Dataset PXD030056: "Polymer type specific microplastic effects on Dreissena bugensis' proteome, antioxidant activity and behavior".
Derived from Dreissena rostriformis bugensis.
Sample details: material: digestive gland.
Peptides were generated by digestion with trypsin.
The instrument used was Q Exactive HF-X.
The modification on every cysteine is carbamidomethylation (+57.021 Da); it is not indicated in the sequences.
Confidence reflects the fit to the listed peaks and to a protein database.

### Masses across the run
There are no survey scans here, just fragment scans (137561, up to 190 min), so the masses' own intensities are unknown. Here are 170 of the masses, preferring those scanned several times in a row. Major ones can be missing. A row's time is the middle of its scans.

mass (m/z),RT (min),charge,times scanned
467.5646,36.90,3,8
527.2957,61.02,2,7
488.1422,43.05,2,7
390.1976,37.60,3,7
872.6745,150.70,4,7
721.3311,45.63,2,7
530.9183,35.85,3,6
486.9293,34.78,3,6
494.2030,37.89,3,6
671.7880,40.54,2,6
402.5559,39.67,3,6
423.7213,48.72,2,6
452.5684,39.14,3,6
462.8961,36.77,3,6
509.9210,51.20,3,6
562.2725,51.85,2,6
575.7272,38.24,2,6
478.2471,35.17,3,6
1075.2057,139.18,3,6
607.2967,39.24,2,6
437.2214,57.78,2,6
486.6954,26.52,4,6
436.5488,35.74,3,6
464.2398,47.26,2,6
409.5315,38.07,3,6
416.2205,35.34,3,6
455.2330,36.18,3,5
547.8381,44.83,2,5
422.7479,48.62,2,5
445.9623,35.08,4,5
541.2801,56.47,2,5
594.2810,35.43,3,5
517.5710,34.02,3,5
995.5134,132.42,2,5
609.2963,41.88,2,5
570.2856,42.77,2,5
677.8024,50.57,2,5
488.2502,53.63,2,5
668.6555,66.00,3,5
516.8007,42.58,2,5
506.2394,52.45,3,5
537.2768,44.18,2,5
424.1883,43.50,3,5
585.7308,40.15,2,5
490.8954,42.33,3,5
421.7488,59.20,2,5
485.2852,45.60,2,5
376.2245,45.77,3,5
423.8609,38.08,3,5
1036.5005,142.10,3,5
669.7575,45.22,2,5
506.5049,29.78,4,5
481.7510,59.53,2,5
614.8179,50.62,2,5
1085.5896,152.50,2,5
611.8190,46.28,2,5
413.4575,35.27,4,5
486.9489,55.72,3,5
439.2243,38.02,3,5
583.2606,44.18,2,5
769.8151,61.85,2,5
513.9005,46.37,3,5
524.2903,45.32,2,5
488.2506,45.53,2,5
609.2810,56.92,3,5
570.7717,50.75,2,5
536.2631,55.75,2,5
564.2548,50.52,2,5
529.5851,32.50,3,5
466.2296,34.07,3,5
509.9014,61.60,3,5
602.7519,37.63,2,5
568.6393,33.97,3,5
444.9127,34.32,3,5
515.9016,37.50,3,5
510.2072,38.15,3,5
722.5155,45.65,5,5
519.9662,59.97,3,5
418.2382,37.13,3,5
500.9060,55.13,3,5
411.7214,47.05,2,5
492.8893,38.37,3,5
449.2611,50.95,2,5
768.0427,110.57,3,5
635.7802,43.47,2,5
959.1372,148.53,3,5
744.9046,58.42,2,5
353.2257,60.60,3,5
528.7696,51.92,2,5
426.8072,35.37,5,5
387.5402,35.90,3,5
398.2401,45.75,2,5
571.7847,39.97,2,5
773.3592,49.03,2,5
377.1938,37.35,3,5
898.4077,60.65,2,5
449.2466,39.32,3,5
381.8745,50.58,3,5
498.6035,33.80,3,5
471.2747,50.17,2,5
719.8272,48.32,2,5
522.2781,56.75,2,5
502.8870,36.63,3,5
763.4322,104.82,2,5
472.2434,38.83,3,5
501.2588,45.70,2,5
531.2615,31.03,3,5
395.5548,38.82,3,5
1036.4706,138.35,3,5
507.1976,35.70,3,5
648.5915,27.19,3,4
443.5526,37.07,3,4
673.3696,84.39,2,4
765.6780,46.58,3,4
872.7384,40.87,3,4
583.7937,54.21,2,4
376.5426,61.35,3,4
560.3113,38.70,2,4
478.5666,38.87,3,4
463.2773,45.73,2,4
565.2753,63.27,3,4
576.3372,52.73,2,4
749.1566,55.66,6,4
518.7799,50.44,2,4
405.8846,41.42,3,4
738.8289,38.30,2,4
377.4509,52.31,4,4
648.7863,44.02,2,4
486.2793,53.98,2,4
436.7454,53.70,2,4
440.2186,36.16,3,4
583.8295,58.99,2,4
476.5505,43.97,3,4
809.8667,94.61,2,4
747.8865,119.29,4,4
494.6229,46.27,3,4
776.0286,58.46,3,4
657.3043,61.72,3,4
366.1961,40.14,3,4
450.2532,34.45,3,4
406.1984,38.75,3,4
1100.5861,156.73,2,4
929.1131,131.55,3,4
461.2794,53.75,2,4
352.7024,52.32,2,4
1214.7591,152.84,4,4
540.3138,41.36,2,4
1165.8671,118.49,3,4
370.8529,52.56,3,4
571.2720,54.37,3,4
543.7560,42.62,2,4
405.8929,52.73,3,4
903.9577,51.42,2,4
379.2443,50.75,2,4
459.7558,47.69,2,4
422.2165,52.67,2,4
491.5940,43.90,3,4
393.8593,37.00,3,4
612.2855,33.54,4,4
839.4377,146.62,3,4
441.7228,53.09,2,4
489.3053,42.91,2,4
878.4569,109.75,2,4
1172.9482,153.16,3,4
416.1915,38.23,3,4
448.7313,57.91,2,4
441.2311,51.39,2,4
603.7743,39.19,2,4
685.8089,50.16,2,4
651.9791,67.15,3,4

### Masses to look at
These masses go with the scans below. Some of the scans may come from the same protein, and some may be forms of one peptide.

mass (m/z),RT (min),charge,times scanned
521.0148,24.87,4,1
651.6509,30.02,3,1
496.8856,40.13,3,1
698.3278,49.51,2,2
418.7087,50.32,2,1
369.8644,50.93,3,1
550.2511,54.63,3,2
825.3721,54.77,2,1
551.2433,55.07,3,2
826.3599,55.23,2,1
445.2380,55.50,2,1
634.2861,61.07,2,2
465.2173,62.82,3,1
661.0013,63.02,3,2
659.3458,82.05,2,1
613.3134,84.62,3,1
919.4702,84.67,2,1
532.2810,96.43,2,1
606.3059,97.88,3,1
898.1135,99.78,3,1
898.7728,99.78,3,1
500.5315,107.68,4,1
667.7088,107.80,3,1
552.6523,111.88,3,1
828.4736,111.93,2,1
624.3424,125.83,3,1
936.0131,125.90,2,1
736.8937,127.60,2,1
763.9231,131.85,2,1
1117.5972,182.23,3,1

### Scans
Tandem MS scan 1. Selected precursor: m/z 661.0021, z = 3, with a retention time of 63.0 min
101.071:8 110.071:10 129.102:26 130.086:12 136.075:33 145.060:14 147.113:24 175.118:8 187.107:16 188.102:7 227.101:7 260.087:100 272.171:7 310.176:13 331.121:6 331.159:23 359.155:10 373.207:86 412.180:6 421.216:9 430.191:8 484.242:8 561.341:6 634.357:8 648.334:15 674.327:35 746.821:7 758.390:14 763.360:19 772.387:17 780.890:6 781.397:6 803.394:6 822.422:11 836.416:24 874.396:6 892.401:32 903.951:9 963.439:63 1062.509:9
Ions assigned: nothing assigned
Proposed sequence: not identified

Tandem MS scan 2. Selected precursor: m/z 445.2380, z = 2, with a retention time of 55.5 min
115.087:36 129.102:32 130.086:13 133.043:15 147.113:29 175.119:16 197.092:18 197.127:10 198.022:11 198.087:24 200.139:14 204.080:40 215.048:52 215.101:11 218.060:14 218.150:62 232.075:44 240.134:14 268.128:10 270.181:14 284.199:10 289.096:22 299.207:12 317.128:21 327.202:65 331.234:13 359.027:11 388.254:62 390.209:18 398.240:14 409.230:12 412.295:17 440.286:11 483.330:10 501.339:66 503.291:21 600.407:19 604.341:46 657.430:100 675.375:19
Ions assigned: 175.119 [y1] | 390.209 [y3] | 503.291 [y4] | 604.341 [y5] | 675.375 [y6] | 215.101 [b2] | 197.092 [b2-H2O] | 268.128 [b3-H2O]
Proposed sequence: (ac)-ATATLQSR
Probability correct: 0.99
Next best: none
Protein: Tektin (DPMN_025236, A0A9D4LQG0, Dreissena polymorpha)

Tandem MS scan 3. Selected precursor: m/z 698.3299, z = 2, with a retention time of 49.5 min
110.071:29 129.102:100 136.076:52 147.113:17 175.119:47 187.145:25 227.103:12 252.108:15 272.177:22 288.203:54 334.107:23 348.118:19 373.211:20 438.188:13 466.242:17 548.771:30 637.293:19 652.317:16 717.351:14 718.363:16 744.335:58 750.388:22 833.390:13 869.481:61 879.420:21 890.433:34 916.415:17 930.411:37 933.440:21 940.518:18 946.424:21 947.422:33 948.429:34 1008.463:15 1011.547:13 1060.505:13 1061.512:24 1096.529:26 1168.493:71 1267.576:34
Ions assigned: 175.119 [y1] | 637.293 [y5] | 750.388 [y6] | 879.420 [y7] | 1008.463 [y8] | 1168.493 [y9] | 1267.576 [y10]
Proposed sequence: KVCEEITTMER
Probability correct: 0.98
Next best: none
Protein: Tektin (DPMN_025236, A0A9D4LQG0, Dreissena polymorpha)

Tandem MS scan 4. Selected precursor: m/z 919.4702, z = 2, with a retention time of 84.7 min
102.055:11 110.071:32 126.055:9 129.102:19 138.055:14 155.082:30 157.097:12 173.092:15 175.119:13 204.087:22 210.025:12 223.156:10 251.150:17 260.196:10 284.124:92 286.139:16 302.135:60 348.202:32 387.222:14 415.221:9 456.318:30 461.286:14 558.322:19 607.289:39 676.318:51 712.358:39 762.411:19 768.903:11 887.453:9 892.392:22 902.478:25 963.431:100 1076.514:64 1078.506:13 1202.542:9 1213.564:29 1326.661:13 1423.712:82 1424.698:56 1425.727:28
Ions assigned: 175.119 [y1] | 676.318 [y5] | 892.392 [y7] | 963.431 [y8] | 1076.514 [y9] | 1213.564 [y10] | 607.289 [y10^2] | 1326.661 [y11] | 1423.712 [y12] | 712.358 [y12^2] | 768.903 [y13^2] | 173.092 [b2] | 302.135 [b3] | 415.221 [b4] | 762.411 [b7] | 155.082 [b2-H2O] | 284.124 [b3-H2O] | 387.222 [a4] | 223.156 [int. LH-CO] | 251.150 [int. LH] | 348.202 [int. PLH] | 461.286 [int. IPLH] | 102.055 [imm E] | 110.071 [imm H]
Proposed sequence: ATEIPLHIATDNLNCR
Probability correct: 0.90
Next best: none
Protein: Tektin (DPMN_025236, A0A9D4LQG0, Dreissena polymorpha)

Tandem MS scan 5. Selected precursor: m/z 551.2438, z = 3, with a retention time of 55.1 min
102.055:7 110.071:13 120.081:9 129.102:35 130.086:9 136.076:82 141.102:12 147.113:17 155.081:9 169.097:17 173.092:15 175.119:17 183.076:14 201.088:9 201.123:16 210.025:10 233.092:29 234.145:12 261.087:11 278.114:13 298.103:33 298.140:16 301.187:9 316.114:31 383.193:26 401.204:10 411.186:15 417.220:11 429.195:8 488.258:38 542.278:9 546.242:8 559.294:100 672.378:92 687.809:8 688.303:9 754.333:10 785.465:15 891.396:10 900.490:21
Ions assigned: 147.113 [y1] | 234.145 [y2] | 754.333 [y6] | 891.396 [y7] | 687.809 [y11^2] | 278.114 [b2] | 129.102 [y1-H2O] | 130.086 [y1-NH3] | 261.087 [b2-NH3] | 298.140 [int. PAE] | 102.055 [imm E] | 110.071 [imm H] | 136.076 [imm Y]
Proposed sequence: YNPAEWHENNYSK
Probability correct: 0.90
Next best: none
Protein: Tektin (DPMN_025236, A0A9D4LQG0, Dreissena polymorpha)

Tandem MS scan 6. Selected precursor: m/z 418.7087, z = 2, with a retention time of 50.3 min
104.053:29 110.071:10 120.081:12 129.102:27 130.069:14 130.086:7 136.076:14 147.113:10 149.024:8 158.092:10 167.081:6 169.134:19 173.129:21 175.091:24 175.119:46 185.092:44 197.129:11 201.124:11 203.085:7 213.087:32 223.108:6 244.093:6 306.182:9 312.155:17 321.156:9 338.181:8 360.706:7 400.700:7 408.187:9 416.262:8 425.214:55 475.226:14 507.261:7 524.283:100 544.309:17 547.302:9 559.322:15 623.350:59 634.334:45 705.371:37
Ions assigned: 175.119 [y1] | 416.262 [y3] | 547.302 [y4] | 634.334 [y5] | 705.371 [y6] | 203.085 [b2] | 158.092 [y1-NH3] | 175.091 [a2] | 104.053 [imm M]
Proposed sequence: MASMQLR
Probability correct: 0.99
Next best: none
Protein: Tektin (DPMN_025236, A0A9D4LQG0, Dreissena polymorpha)

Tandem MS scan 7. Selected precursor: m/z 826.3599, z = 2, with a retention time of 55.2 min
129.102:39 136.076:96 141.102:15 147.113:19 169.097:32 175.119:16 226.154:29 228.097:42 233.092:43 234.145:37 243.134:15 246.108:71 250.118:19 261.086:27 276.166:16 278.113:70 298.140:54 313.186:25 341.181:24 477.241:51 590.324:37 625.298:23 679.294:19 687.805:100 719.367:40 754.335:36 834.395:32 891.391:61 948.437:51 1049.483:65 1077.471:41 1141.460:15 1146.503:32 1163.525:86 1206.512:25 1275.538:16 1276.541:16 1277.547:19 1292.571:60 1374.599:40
The same neutral mass as scan 5, in a different charge state and at about the same time. Recurring here: that scan's b2, y1, y2, y6, y7 and y11^2.
Ions assigned: 147.113 [y1] | 234.145 [y2] | 625.298 [y5] | 754.335 [y6] | 891.391 [y7] | 1077.471 [y8] | 1206.512 [y9] | 1277.547 [y10] | 1374.599 [y11] | 687.805 [y11^2] | 278.113 [b2] | 1141.460 [b9] | 129.102 [y1-H2O] | 679.294 [y11-NH3^2] | 261.086 [b2-NH3] | 250.118 [a2] | 141.102 [int. PA-CO] | 169.097 [int. PA] | 298.140 [int. PAE] | 136.076 [imm Y]
Proposed sequence: YNPAEWHENNYSK
Probability correct: 0.99
Next best: none
Protein: Tektin (DPMN_025236, A0A9D4LQG0, Dreissena polymorpha)

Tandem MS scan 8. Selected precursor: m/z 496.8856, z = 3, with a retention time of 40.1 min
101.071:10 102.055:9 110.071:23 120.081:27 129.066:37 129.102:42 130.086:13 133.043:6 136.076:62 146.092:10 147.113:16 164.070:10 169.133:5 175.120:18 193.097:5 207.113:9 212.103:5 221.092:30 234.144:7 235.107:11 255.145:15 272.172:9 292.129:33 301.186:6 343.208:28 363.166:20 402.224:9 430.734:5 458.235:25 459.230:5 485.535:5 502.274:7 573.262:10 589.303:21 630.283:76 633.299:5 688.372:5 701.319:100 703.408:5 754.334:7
Relative to scan 7, this peptide measures about 163.07 Da lighter. The peaks in common include that scan's y1, y2 and y6.
Ions assigned: 147.113 [y1] | 234.144 [y2] | 754.334 [y6] | 212.103 [b2] | 129.102 [y1-H2O] | 130.086 [y1-NH3] | 630.283 [y10-H2O^2] | 255.145 [a3] | 102.055 [imm E] | 110.071 [imm H] | 136.076 [imm Y]
Proposed sequence: NPAEWHENNYSK
Probability correct: 0.70
Next best: none
Protein: Tektin (DPMN_025236, A0A9D4LQG0, Dreissena polymorpha), if the peptide is right

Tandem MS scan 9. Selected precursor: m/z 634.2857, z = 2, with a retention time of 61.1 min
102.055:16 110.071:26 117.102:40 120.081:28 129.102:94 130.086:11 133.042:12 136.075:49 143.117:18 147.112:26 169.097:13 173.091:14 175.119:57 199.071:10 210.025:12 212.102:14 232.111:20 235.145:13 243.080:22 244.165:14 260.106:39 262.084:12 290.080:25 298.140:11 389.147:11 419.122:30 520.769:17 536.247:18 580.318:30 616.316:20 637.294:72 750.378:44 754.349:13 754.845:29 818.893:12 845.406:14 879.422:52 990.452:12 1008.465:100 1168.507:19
Compared with scan 3, this peptide measures about 128.09 Da lighter. The peaks in common include that scan's y1, y5, y6, y7, y8 and y9.
Ions assigned: 175.119 [y1] | 536.247 [y4] | 637.294 [y5] | 750.378 [y6] | 879.422 [y7] | 1008.465 [y8] | 1168.507 [y9] | 260.106 [b2] | 389.147 [b3] | 990.452 [y8-H2O] | 232.111 [a2] | 262.084 [int. CE-CO] | 290.080 [int. CE] | 419.122 [int. CEE] | 102.055 [imm E] | 133.042 [imm C(cam)]
Proposed sequence: VCEEITTMER
Probability correct: 0.99
Next best: none
Protein: Tektin (DPMN_025236, A0A9D4LQG0, Dreissena polymorpha)

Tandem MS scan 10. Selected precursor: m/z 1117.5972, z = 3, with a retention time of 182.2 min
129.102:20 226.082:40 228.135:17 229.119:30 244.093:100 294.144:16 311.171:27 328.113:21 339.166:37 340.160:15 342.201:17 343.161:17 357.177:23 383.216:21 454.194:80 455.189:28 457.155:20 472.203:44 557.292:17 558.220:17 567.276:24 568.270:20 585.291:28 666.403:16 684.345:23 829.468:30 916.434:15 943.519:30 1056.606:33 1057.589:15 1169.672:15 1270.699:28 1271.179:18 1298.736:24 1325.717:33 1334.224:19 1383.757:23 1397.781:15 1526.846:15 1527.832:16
Ions assigned: 829.468 [y7] | 943.519 [y8] | 1056.606 [y9] | 1169.672 [y10] | 1298.736 [y11] | 1397.781 [y12] | 1526.846 [y13] | 1334.224 [y23^2] | 1383.757 [y24^2] | 244.093 [b2] | 357.177 [b3] | 472.203 [b4] | 585.291 [b5] | 684.345 [b6] | 129.102 [y1-H2O] | 1325.717 [y23-NH3^2] | 226.082 [b2-H2O] | 339.166 [b3-H2O] | 454.194 [b4-H2O] | 567.276 [b5-H2O] | 568.270 [b5-NH3] | 557.292 [a5] | 228.135 [int. NI] | 229.119 [int. ID] | 342.201 [int. IDL] | 343.161 [int. NID]
Proposed sequence: ENIDLVQDDVELSLLKEVEIINNVQDLLK
Probability correct: 0.90
Next best: none
Protein: Tektin (DPMN_025236, A0A9D4LQG0, Dreissena polymorpha)

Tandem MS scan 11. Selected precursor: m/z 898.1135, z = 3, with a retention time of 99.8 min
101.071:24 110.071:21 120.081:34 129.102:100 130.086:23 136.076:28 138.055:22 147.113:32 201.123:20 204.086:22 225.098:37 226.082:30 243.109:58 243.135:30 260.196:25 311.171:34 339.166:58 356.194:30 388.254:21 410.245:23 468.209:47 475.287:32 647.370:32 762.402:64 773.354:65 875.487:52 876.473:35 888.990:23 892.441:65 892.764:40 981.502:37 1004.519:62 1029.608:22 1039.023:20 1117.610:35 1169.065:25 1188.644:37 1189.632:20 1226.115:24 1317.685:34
Ions assigned: 147.113 [y1] | 260.196 [y2] | 388.254 [y4] | 475.287 [y5] | 647.370 [y7] | 762.402 [y8] | 875.487 [y9] | 1004.519 [y10] | 1117.610 [y11] | 1188.644 [y12] | 1317.685 [y13] | 981.502 [y18^2] | 1039.023 [y19^2] | 1169.065 [y21^2] | 243.109 [b2] | 356.194 [b3] | 129.102 [y1-H2O] | 130.086 [y1-NH3] | 225.098 [b2-H2O] | 226.082 [b2-NH3] | 339.166 [b3-NH3] | 468.209 [b4-NH3] | 101.071 [a1] | 892.441 [prec-NH3^3] | 243.135 [int. LE]
Proposed sequence: QNLEMDWSDKKEALEIDTASGALK
Probability correct: 0.99
Next best: none
Protein: Tektin (DPMN_025236, A0A9D4LQG0, Dreissena polymorpha)

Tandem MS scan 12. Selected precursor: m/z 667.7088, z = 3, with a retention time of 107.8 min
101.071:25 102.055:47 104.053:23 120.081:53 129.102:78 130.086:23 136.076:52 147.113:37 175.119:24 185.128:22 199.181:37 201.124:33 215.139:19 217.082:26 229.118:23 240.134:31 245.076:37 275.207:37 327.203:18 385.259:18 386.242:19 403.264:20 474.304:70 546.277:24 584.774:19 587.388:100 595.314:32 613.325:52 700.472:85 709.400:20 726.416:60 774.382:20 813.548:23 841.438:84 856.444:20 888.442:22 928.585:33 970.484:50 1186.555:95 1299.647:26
Ions assigned: 147.113 [y1] | 275.207 [y2] | 403.264 [y3] | 474.304 [y4] | 587.388 [y5] | 700.472 [y6] | 813.548 [y7] | 928.585 [y8] | 613.325 [b5] | 726.416 [b6] | 841.438 [b7] | 970.484 [b8] | 1186.555 [b10] | 1299.647 [b11] | 129.102 [y1-H2O] | 130.086 [y1-NH3] | 386.242 [y3-NH3] | 595.314 [b5-H2O] | 584.774 [b10-H2O^2] | 102.055 [a1] | 215.139 [a2] | 185.128 [int. LA] | 201.124 [int. ID-CO] | 217.082 [int. TD] | 229.118 [int. ID] | 245.076 [int. DE] | 101.071 [imm Q]
Proposed sequence: EIRDVIDETDLLLAQKK isolated at M+2
Probability correct: 0.99
Next best: none
Protein: Tektin (DPMN_025236, A0A9D4LQG0, Dreissena polymorpha)

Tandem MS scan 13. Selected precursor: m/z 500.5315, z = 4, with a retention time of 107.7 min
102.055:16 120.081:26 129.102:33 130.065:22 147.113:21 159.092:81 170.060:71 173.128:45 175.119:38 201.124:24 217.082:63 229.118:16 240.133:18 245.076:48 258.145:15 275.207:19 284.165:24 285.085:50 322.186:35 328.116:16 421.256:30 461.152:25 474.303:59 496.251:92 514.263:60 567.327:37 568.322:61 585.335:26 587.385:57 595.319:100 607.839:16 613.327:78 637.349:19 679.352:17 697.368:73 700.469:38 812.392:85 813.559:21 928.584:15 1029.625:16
Ions assigned: 147.113 [y1] | 275.207 [y2] | 474.303 [y4] | 587.385 [y5] | 700.469 [y6] | 813.559 [y7] | 928.584 [y8] | 1029.625 [y9] | 637.349 [y11^2] | 514.263 [b4] | 613.327 [b5] | 129.102 [y1-H2O] | 496.251 [b4-H2O] | 595.319 [b5-H2O] | 102.055 [a1] | 585.335 [a5] | 461.152 [int. DETD]
Proposed sequence: EIRDVIDETDLLLAQKK
Probability correct: 0.99
Next best: none
Protein: Tektin (DPMN_025236, A0A9D4LQG0, Dreissena polymorpha)

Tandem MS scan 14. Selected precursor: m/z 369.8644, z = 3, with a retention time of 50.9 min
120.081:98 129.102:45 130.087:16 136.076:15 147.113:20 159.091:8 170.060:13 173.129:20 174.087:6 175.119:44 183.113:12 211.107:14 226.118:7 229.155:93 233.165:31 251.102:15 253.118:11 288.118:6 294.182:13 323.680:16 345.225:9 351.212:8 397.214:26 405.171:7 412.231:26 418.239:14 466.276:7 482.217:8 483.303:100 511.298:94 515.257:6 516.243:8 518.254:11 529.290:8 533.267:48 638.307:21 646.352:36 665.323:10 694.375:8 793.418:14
Ions assigned: 147.113 [y1] | 418.239 [y3] | 533.267 [y4] | 646.352 [y5] | 323.680 [y5^2] | 793.418 [y6] | 397.214 [y6^2] | 129.102 [y1-H2O] | 130.087 [y1-NH3] | 515.257 [y4-H2O] | 516.243 [y4-NH3] | 174.087 [a2] | 120.081 [imm F]
Proposed sequence: NSLFIDRDK
Probability correct: 0.95
Next best: none
Protein: Tektin (DPMN_025236, A0A9D4LQG0, Dreissena polymorpha)

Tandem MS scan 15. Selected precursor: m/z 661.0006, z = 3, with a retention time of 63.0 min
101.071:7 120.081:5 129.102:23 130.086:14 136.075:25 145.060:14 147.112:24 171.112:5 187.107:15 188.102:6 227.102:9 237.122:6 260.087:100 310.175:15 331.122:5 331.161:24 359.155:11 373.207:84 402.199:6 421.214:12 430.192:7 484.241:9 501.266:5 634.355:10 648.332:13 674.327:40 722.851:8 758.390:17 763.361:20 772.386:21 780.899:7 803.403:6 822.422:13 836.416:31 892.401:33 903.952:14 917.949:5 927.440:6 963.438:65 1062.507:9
Ions assigned: nothing assigned
Proposed sequence: no peptide assigned

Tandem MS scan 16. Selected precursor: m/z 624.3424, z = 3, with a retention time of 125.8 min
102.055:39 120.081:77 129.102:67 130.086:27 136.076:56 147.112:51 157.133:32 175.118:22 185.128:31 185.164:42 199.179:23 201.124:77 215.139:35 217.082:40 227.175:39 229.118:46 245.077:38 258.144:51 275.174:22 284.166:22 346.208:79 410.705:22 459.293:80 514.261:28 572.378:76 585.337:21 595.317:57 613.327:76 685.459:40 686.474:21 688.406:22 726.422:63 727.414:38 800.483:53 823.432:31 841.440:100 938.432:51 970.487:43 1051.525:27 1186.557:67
Against scan 13, this peptide measures about 128.09 Da lighter. Shared peaks include that scan's b4, b5 and y1. Moved by the same mass: scan 13's y4 to 346.208 (y3 here), y5 to 459.293 (y4 here), y6 to 572.378 (y5 here), y7 to 685.459 (y6 here), y8 to 800.483 (y7 here).
Ions assigned: 147.112 [y1] | 275.174 [y2] | 346.208 [y3] | 459.293 [y4] | 572.378 [y5] | 685.459 [y6] | 800.483 [y7] | 514.261 [b4] | 613.327 [b5] | 726.422 [b6] | 841.440 [b7] | 970.487 [b8] | 1186.557 [b10] | 129.102 [y1-H2O] | 130.086 [y1-NH3] | 258.144 [y2-NH3] | 595.317 [b5-H2O] | 823.432 [b7-H2O] | 102.055 [a1] | 215.139 [a2] | 585.337 [a5] | 157.133 [int. LA-CO] | 185.128 [int. LA] | 199.179 [int. LL-CO] | 201.124 [int. ID-CO] | 217.082 [int. TD] | 227.175 [int. LL] | 229.118 [int. ID] | 245.077 [int. DE]
Proposed sequence: EIRDVIDETDLLLAQK
Probability correct: 0.99
Next best: none
Protein: Tektin (DPMN_025236, A0A9D4LQG0, Dreissena polymorpha)

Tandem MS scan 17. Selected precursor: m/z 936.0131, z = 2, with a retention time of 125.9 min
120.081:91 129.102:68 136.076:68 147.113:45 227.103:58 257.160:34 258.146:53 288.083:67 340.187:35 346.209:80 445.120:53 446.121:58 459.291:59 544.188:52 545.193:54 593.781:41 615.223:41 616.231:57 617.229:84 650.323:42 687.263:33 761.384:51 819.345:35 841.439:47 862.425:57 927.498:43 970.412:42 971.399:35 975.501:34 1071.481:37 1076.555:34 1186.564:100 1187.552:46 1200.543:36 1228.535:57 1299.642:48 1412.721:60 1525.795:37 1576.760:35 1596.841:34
The same neutral mass as scan 16, at another charge and at about the same time. Recurring here: that scan's b7, b10, y1, y3 and y4.
Ions assigned: 147.113 [y1] | 346.209 [y3] | 459.291 [y4] | 841.439 [b7] | 1186.564 [b10] | 593.781 [b10^2] | 1299.642 [b11] | 650.323 [b11^2] | 1412.721 [b12] | 1525.795 [b13] | 1596.841 [b14] | 129.102 [y1-H2O] | 257.160 [y2-H2O] | 258.146 [y2-NH3] | 927.498 [prec-NH3^2]
Proposed sequence: EIRDVIDETDLLLAQK
Probability correct: 0.90
Next best: none
Protein: Tektin (DPMN_025236, A0A9D4LQG0, Dreissena polymorpha)

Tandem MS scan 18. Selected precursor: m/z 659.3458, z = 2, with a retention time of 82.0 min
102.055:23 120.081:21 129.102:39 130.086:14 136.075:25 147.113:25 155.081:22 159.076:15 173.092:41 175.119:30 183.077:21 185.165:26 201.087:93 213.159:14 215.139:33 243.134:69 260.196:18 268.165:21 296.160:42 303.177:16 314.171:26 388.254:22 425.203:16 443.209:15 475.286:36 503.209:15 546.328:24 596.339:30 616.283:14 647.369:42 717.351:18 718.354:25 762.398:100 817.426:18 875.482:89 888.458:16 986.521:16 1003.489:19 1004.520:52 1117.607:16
Compared with scan 11, this peptide measures about 1374.64 Da lighter. Recurring here: that scan's y2, y4, y5, y7, y8, y9, y10 and y11.
Ions assigned: 147.113 [y1] | 260.196 [y2] | 388.254 [y4] | 475.286 [y5] | 546.328 [y6] | 647.369 [y7] | 762.398 [y8] | 875.482 [y9] | 1004.520 [y10] | 1117.607 [y11] | 201.087 [b2] | 314.171 [b3] | 443.209 [b4] | 129.102 [y1-H2O] | 130.086 [y1-NH3] | 986.521 [y10-H2O] | 183.077 [b2-H2O] | 296.160 [b3-H2O] | 425.203 [b4-H2O] | 102.055 [a1] | 173.092 [a2] | 159.076 [int. AS] | 215.139 [int. LE-CO] | 243.134 [int. LE]
Proposed sequence: EALEIDTASGALK
Probability correct: 0.99
Next best: none
Protein: Tektin (DPMN_025236, A0A9D4LQG0, Dreissena polymorpha)

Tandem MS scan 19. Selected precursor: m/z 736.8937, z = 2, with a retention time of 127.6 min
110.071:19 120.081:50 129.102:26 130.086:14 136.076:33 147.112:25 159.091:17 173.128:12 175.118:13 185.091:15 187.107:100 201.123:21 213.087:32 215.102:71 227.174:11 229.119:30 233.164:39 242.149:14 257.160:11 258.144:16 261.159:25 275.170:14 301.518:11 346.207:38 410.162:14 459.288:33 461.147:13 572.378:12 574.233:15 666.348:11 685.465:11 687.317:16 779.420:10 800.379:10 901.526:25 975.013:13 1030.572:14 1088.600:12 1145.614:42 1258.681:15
Against scan 16, the neutral mass is about 398.23 Da lighter. Shared peaks include that scan's y1, y2, y3, y4, y5 and y6.
Ions assigned: 147.112 [y1] | 275.170 [y2] | 346.207 [y3] | 459.288 [y4] | 572.378 [y5] | 685.465 [y6] | 901.526 [y8] | 1030.572 [y9] | 1145.614 [y10] | 1258.681 [y11] | 215.102 [b2] | 129.102 [y1-H2O] | 130.086 [y1-NH3] | 257.160 [y2-H2O] | 258.144 [y2-NH3] | 187.107 [a2] | 201.123 [int. ID-CO] | 227.174 [int. LL] | 229.119 [int. ID] | 461.147 [int. DETD]
Proposed sequence: DVIDETDLLLAQK
Probability correct: 0.99
Next best: none
Protein: Tektin (DPMN_025236, A0A9D4LQG0, Dreissena polymorpha)

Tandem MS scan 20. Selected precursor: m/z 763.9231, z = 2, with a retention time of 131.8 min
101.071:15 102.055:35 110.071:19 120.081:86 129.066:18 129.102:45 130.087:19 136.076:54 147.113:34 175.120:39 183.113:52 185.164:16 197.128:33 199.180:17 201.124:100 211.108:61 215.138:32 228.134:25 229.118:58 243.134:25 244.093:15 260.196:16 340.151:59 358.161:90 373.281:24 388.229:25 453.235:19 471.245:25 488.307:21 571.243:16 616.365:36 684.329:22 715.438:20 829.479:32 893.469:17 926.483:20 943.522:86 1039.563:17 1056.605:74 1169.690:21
Against scan 10, the neutral mass is about 1823.94 Da lighter. Recurring here: that scan's y7, y8, y9 and y10.
Ions assigned: 147.113 [y1] | 260.196 [y2] | 373.281 [y3] | 488.307 [y4] | 616.365 [y5] | 715.438 [y6] | 829.479 [y7] | 943.522 [y8] | 1056.605 [y9] | 1169.690 [y10] | 229.118 [b2] | 358.161 [b3] | 471.245 [b4] | 129.102 [y1-H2O] | 130.087 [y1-NH3] | 211.108 [b2-H2O] | 340.151 [b3-H2O] | 453.235 [b4-H2O] | 893.469 [b8-H2O] | 102.055 [a1] | 201.124 [a2] | 215.138 [int. EI-CO] | 228.134 [int. IN] | 243.134 [int. EI] | 244.093 [int. QD] | 101.071 [imm Q]
Proposed sequence: EVEIINNVQDLLK
Probability correct: 0.99
Next best: none
Protein: Tektin (DPMN_025236, A0A9D4LQG0, Dreissena polymorpha)

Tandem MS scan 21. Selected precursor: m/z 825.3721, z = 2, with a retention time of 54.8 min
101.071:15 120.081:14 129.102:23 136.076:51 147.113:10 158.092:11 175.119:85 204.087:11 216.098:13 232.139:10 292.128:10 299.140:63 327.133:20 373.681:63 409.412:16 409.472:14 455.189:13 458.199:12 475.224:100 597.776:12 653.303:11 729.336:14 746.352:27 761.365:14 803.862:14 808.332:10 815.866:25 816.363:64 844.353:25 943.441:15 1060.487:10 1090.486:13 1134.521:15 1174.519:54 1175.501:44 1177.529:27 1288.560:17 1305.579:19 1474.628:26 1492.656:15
Ions assigned: 175.119 [y1] | 475.224 [y4] | 746.352 [y6] | 373.681 [y6^2] | 597.776 [y10^2] | 327.133 [b2] | 455.189 [b3] | 1174.519 [b9] | 1288.560 [b10] | 1474.628 [b12] | 158.092 [y1-NH3] | 458.199 [y4-NH3] | 729.336 [y6-NH3] | 844.353 [y7-NH3] | 1090.486 [y9-NH3] | 1177.529 [y10-NH3] | 1305.579 [y11-NH3] | 653.303 [y11-NH3^2] | 299.140 [a2] | 815.866 [prec-H2O^2] | 816.363 [prec-NH3^2] | 216.098 [int. QS] | 292.128 [int. YQ] | 101.071 [imm Q] | 120.081 [imm F] | 136.076 [imm Y]
Proposed sequence: YYQSFVDRDNGER isolated at M+1
Probability correct: 0.99
Next best: none
Protein: Tektin (DPMN_025236, A0A9D4LQG0, Dreissena polymorpha)

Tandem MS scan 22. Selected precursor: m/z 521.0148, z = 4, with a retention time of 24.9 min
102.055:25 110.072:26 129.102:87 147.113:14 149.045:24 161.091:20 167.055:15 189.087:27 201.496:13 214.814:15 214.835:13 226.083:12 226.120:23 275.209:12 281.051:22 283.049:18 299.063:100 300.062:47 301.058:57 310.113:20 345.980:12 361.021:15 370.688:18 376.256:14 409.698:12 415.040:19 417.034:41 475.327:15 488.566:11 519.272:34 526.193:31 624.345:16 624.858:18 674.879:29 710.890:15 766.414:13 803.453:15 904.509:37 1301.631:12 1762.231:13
Ions assigned: 147.113 [y1] | 275.209 [y2] | 376.256 [y3] | 475.327 [y4] | 803.453 [y7] | 904.509 [y8] | 624.345 [y11^2] | 674.879 [y12^2] | 189.087 [b2] | 129.102 [y1-H2O] | 766.414 [y14-NH3^2] | 161.091 [a2] | 102.055 [imm E]
Proposed sequence: TSNETEATTNKTQAEVTKK
Probability correct: 0.99
Next best: none
Protein: Tektin (DPMN_025236, A0A9D4LQG0, Dreissena polymorpha)

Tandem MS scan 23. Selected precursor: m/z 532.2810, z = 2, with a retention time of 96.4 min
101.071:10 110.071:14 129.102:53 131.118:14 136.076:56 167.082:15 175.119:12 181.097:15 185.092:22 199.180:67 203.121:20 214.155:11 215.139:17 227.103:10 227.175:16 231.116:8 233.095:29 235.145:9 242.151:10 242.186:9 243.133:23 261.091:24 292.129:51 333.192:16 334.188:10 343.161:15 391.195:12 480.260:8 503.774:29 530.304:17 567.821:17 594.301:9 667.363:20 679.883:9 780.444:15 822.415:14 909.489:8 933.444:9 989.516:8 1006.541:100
Ions assigned: 333.192 [y2] | 480.260 [y3] | 594.301 [y4] | 822.415 [y6] | 242.151 [b2] | 129.102 [y1-H2O] | 933.444 [y7-NH3] | 214.155 [a2] | 101.071 [imm Q]
Proposed sequence: IQDINFWK
Probability correct: 0.90
Next best: none
Protein: Tektin (DPMN_025236, A0A9D4LQG0, Dreissena polymorpha)

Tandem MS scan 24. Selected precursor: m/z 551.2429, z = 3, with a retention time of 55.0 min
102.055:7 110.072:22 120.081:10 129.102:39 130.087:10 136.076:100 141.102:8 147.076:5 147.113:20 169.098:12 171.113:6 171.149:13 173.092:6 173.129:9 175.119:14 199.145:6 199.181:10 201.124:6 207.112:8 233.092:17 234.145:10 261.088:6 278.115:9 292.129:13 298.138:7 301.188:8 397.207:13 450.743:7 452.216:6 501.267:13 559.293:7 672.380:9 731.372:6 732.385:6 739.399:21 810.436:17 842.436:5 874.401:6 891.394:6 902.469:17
The same neutral mass as scan 7, in a different charge state and at about the same time. The peaks in common include scan 7's b2, y1, y2 and y7.
Ions assigned: 147.113 [y1] | 234.145 [y2] | 397.207 [y3] | 891.394 [y7] | 278.115 [b2] | 129.102 [y1-H2O] | 130.087 [y1-NH3] | 261.088 [b2-NH3] | 298.138 [int. PAE] | 102.055 [imm E] | 110.072 [imm H] | 136.076 [imm Y]
Proposed sequence: YNPAEWHENNYSK
Probability correct: 0.90
Next best: none
Protein: Tektin (DPMN_025236, A0A9D4LQG0, Dreissena polymorpha)

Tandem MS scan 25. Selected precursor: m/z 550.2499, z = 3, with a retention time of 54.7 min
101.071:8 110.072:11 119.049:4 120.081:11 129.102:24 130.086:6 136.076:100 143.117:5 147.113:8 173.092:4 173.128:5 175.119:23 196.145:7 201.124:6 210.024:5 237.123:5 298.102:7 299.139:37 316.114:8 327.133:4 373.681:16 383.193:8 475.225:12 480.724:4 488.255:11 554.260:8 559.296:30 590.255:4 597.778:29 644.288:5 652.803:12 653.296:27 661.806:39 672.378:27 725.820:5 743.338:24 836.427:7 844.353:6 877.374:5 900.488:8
Ions assigned: 175.119 [y1] | 475.225 [y4] | 590.255 [y5] | 373.681 [y6^2] | 480.724 [y8^2] | 554.260 [y9^2] | 597.778 [y10^2] | 661.806 [y11^2] | 743.338 [y12^2] | 327.133 [b2] | 844.353 [y7-NH3] | 652.803 [y11-H2O^2] | 653.296 [y11-NH3^2] | 299.139 [a2] | 101.071 [imm Q] | 120.081 [imm F] | 136.076 [imm Y]
Proposed sequence: YYQSFVDRDNGER
Probability correct: 0.99
Next best: none
Protein: Tektin (DPMN_025236, A0A9D4LQG0, Dreissena polymorpha)

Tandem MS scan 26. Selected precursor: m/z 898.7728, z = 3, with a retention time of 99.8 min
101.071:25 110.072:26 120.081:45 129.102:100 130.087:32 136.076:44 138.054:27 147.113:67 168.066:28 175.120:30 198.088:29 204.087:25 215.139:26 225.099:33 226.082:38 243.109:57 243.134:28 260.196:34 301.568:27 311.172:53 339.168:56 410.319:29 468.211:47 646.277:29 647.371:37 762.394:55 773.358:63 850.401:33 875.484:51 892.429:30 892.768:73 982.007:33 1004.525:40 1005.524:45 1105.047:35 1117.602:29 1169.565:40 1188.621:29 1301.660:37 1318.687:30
Ions assigned: 147.113 [y1] | 260.196 [y2] | 647.371 [y7] | 762.394 [y8] | 875.484 [y9] | 1004.525 [y10] | 1117.602 [y11] | 243.109 [b2] | 129.102 [y1-H2O] | 130.087 [y1-NH3] | 225.099 [b2-H2O] | 226.082 [b2-NH3] | 339.168 [b3-NH3] | 468.211 [b4-NH3] | 101.071 [a1] | 892.429 [prec-NH3^3] | 892.768 [prec-NH3^3 M+1] | 1005.524 [y10 M+1]
Proposed sequence: QNLEMDWSDKKEALEIDTASGALK isolated at M+2
Probability correct: 0.85
Next best: none
Protein: Tektin (DPMN_025236, A0A9D4LQG0, Dreissena polymorpha)

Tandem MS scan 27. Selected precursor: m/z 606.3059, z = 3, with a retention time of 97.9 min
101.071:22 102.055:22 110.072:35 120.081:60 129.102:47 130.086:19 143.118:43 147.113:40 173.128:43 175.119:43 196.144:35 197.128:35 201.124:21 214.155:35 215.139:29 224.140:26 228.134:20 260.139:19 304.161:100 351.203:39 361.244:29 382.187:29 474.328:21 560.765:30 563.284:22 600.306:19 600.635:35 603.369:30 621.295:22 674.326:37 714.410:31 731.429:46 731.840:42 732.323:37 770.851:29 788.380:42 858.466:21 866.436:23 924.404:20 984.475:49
Ions assigned: 175.119 [y1] | 304.161 [y2] | 382.187 [y6^2] | 560.765 [y9^2] | 674.326 [y11^2] | 731.840 [y12^2] | 788.380 [y13^2] | 224.140 [b2-H2O] | 101.071 [a1] | 214.155 [a2] | 600.306 [prec-H2O^3] | 600.635 [prec-NH3^3] | 102.055 [imm E]
Proposed sequence: QLIDNILEDTSRDER
Probability correct: 0.99
Next best: none
Protein: Tektin (DPMN_025236, A0A9D4LQG0, Dreissena polymorpha)

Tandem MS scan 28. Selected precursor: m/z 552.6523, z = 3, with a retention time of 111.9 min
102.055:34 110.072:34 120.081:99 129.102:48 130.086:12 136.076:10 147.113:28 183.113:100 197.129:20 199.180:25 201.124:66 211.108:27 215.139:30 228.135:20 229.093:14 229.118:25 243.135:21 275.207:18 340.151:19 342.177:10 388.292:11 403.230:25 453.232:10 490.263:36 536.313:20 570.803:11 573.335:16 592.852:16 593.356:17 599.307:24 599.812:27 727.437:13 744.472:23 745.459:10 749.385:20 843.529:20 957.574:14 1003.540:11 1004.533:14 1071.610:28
Ions assigned: 147.113 [y1] | 275.207 [y2] | 388.292 [y3] | 843.529 [y7] | 957.574 [y8] | 1071.610 [y9] | 536.313 [y9^2] | 592.852 [y10^2] | 229.118 [b2] | 129.102 [y1-H2O] | 130.086 [y1-NH3] | 727.437 [y6-NH3] | 211.108 [b2-H2O] | 340.151 [b3-H2O] | 453.232 [b4-H2O] | 102.055 [a1] | 201.124 [a2] | 342.177 [int. INN] | 593.356 [y10^2 M+1]
Proposed sequence: EVEIINNVQDLLKK isolated at M+1
Probability correct: 0.99
Next best: none
Protein: Tektin (DPMN_025236, A0A9D4LQG0, Dreissena polymorpha)

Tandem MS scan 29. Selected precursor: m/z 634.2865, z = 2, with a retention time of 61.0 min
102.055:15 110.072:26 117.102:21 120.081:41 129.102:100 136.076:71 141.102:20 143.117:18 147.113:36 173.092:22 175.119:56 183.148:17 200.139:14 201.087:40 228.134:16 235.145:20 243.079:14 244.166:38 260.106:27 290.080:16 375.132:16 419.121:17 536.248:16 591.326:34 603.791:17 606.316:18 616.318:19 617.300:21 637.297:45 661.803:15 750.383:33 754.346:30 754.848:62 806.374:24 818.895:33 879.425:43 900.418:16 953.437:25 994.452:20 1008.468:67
Same precursor as scan 9 and at about the same time. The peaks in common include that scan's b2, y1, y4, y5, y6, y7 and y8.
Ions assigned: 175.119 [y1] | 536.248 [y4] | 637.297 [y5] | 750.383 [y6] | 879.425 [y7] | 1008.468 [y8] | 260.106 [b2] | 419.121 [int. CEE] | 102.055 [imm E]
Proposed sequence: VCEEITTMER
Probability correct: 0.99
Next best: none
Protein: Tektin (DPMN_025236, A0A9D4LQG0, Dreissena polymorpha)

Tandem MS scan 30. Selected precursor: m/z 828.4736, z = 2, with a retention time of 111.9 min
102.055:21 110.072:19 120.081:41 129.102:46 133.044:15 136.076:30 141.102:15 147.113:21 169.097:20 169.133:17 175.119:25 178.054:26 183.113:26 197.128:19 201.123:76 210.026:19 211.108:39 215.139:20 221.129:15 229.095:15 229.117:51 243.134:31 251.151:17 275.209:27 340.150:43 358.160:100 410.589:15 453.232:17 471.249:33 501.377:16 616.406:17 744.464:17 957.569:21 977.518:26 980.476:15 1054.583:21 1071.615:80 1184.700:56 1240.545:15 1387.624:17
Ions assigned: 147.113 [y1] | 275.209 [y2] | 501.377 [y4] | 616.406 [y5] | 744.464 [y6] | 957.569 [y8] | 1071.615 [y9] | 1184.700 [y10] | 229.117 [b2] | 358.160 [b3] | 471.249 [b4] | 129.102 [y1-H2O] | 1054.583 [y9-NH3] | 211.108 [b2-H2O] | 340.150 [b3-H2O] | 453.232 [b4-H2O] | 102.055 [a1] | 201.123 [a2] | 215.139 [int. EI-CO] | 229.095 [int. NN] | 243.134 [int. EI]
Proposed sequence: EVEIINNVQDLLKK isolated at M+1
Probability correct: 0.99
Next best: none
Protein: Tektin (DPMN_025236, A0A9D4LQG0, Dreissena polymorpha)

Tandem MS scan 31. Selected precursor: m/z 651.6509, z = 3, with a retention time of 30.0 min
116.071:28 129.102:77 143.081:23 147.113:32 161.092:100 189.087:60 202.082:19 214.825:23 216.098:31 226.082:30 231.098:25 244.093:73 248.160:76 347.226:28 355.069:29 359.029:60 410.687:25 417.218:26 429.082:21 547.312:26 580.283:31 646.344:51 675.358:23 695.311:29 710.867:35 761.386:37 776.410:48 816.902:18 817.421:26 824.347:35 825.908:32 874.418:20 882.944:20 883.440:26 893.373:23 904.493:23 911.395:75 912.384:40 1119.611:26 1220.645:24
Relative to scan 22, the neutral mass is about 128.10 Da lighter. Recurring here: that scan's b2 and y1. Shifted by that mass: scan 22's y3 to 248.160 (y2 here), y4 to 347.226 (y3 here), y7 to 675.358 (y6 here), y8 to 776.410 (y7 here).
Ions assigned: 147.113 [y1] | 248.160 [y2] | 347.226 [y3] | 547.312 [y5] | 675.358 [y6] | 776.410 [y7] | 904.493 [y8] | 1119.611 [y10] | 1220.645 [y11] | 646.344 [y12^2] | 710.867 [y13^2] | 761.386 [y14^2] | 825.908 [y15^2] | 882.944 [y16^2] | 189.087 [b2] | 129.102 [y1-H2O] | 116.071 [y2-NH3^2] | 816.902 [y15-H2O^2] | 874.418 [y16-NH3^2] | 695.311 [b13-NH3^2] | 161.092 [a2] | 202.082 [int. SN] | 216.098 [int. TN] | 226.082 [int. NE-H2O] | 231.098 [int. ET] | 244.093 [int. NE] | 883.440 [y16^2 M+1]
Proposed sequence: TSNETEATTNKTQAEVTK
Probability correct: 0.99
Next best: none
Protein: Tektin (DPMN_025236, A0A9D4LQG0, Dreissena polymorpha)

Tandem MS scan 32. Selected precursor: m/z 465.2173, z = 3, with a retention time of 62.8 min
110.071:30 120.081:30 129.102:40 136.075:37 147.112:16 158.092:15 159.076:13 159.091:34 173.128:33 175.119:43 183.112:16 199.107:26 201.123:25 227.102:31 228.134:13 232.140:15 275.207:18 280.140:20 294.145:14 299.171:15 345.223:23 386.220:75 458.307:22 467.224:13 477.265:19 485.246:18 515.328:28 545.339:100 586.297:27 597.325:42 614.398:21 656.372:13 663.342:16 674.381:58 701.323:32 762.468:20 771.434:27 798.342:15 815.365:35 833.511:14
Ions assigned: 147.112 [y1] | 275.207 [y2] | 477.265 [y4] | 663.342 [y5] | 129.102 [y1-H2O] | 467.224 [b4-H2O] | 159.091 [imm W]
Proposed sequence: QNLEMDWSDKK
Probability correct: 0.90
Next best: none
Protein: Tektin (DPMN_025236, A0A9D4LQG0, Dreissena polymorpha)

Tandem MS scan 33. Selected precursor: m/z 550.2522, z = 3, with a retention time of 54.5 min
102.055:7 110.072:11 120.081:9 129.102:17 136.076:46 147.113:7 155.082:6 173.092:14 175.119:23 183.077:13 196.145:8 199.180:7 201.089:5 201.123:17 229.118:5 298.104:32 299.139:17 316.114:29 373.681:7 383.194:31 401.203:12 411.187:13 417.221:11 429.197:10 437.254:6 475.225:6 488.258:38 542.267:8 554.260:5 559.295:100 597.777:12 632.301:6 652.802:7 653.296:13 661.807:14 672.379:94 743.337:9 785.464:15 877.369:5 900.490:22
Same precursor as scan 25 and at about the same time. The peaks in common include scan 25's y1, y4, y6^2, y9^2, y10^2, y11^2 and y12^2.
Ions assigned: 175.119 [y1] | 475.225 [y4] | 373.681 [y6^2] | 554.260 [y9^2] | 597.777 [y10^2] | 661.807 [y11^2] | 743.337 [y12^2] | 652.802 [y11-H2O^2] | 653.296 [y11-NH3^2] | 299.139 [a2] | 102.055 [imm E] | 120.081 [imm F] | 136.076 [imm Y]
Proposed sequence: YYQSFVDRDNGER
Probability correct: 0.99
Next best: none
Protein: Tektin (DPMN_025236, A0A9D4LQG0, Dreissena polymorpha)

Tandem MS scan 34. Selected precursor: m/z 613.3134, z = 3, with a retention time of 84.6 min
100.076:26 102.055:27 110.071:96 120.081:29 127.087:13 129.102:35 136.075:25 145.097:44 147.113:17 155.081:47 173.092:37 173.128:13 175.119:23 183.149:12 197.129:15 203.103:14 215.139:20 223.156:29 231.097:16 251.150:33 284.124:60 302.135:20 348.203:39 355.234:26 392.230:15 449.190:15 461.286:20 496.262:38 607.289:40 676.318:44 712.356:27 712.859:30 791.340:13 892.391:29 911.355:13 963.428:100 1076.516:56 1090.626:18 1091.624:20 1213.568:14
The same neutral mass as scan 4, at another charge and at about the same time. Recurring here: scan 4's y1, y5, y7, y8, y9, y10, y10^2 and y12^2.
Ions assigned: 175.119 [y1] | 449.190 [y3] | 676.318 [y5] | 791.340 [y6] | 892.391 [y7] | 963.428 [y8] | 1076.516 [y9] | 1213.568 [y10] | 607.289 [y10^2] | 712.356 [y12^2] | 173.092 [b2] | 302.135 [b3] | 155.081 [b2-H2O] | 284.124 [b3-H2O] | 145.097 [a2] | 203.103 [int. TE-CO] | 223.156 [int. LH-CO] | 231.097 [int. TE] | 251.150 [int. LH] | 348.203 [int. PLH] | 461.286 [int. IPLH] | 102.055 [imm E] | 110.071 [imm H] | 712.859 [y12^2 M+1]
Proposed sequence: ATEIPLHIATDNLNCR
Probability correct: 0.99
Next best: none
Protein: Tektin (DPMN_025236, A0A9D4LQG0, Dreissena polymorpha)

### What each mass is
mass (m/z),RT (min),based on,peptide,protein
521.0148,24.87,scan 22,TSNETEATTNKTQAEVTKK,Tektin (A0A9D4LQG0)
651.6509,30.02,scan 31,TSNETEATTNKTQAEVTK,Tektin (A0A9D4LQG0)
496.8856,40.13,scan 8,NPAEWHENNYSK (uncertain),"Tektin (A0A9D4LQG0), if the peptide is right"
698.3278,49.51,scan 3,KVCEEITTMER,Tektin (A0A9D4LQG0)
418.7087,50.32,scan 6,MASMQLR,Tektin (A0A9D4LQG0)
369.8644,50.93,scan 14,NSLFIDRDK,Tektin (A0A9D4LQG0)
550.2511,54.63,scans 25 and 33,YYQSFVDRDNGER,Tektin (A0A9D4LQG0)
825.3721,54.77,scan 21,YYQSFVDRDNGER isolated at M+1,Tektin (A0A9D4LQG0)
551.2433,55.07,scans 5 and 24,YNPAEWHENNYSK,Tektin (A0A9D4LQG0)
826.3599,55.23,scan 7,YNPAEWHENNYSK,Tektin (A0A9D4LQG0)
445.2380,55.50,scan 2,(ac)-ATATLQSR,Tektin (A0A9D4LQG0)
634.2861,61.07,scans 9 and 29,VCEEITTMER,Tektin (A0A9D4LQG0)
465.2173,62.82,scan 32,QNLEMDWSDKK,Tektin (A0A9D4LQG0)
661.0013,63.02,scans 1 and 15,unknown,-
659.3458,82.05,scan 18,EALEIDTASGALK,Tektin (A0A9D4LQG0)
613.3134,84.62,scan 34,ATEIPLHIATDNLNCR,Tektin (A0A9D4LQG0)
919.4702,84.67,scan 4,ATEIPLHIATDNLNCR,Tektin (A0A9D4LQG0)
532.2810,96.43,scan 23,IQDINFWK,Tektin (A0A9D4LQG0)
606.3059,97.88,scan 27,QLIDNILEDTSRDER,Tektin (A0A9D4LQG0)
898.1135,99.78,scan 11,QNLEMDWSDKKEALEIDTASGALK,Tektin (A0A9D4LQG0)
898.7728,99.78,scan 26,QNLEMDWSDKKEALEIDTASGALK isolated at M+2,Tektin (A0A9D4LQG0)
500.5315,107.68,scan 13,EIRDVIDETDLLLAQKK,Tektin (A0A9D4LQG0)
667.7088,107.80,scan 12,EIRDVIDETDLLLAQKK isolated at M+2,Tektin (A0A9D4LQG0)
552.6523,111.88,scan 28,EVEIINNVQDLLKK isolated at M+1,Tektin (A0A9D4LQG0)
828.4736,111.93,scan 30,EVEIINNVQDLLKK isolated at M+1,Tektin (A0A9D4LQG0)
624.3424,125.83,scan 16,EIRDVIDETDLLLAQK,Tektin (A0A9D4LQG0)
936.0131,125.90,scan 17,EIRDVIDETDLLLAQK,Tektin (A0A9D4LQG0)
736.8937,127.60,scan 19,DVIDETDLLLAQK,Tektin (A0A9D4LQG0)
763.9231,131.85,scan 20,EVEIINNVQDLLK,Tektin (A0A9D4LQG0)
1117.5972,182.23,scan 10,ENIDLVQDDVELSLLKEVEIINNVQDLLK,Tektin (A0A9D4LQG0)

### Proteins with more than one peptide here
- Scans 2, 3, 4, 5, 6, 7, 9, 10, 11, 12, 13, 14, 16, 17, 18, 19, 20, 21, 22, 23, 24, 25, 26, 27, 28, 29, 30, 31, 32, 33 and 34: 21 peptides of Tektin (DPMN_025236, A0A9D4LQG0, Dreissena polymorpha). These scans cover residues 2-9, 55-80, 88-106, 111-118, 124-140, 148-163, 167-196, 213-236, 277-298, 328-338 and 425-433 of its 451 residues. Scan 8 may belong here too.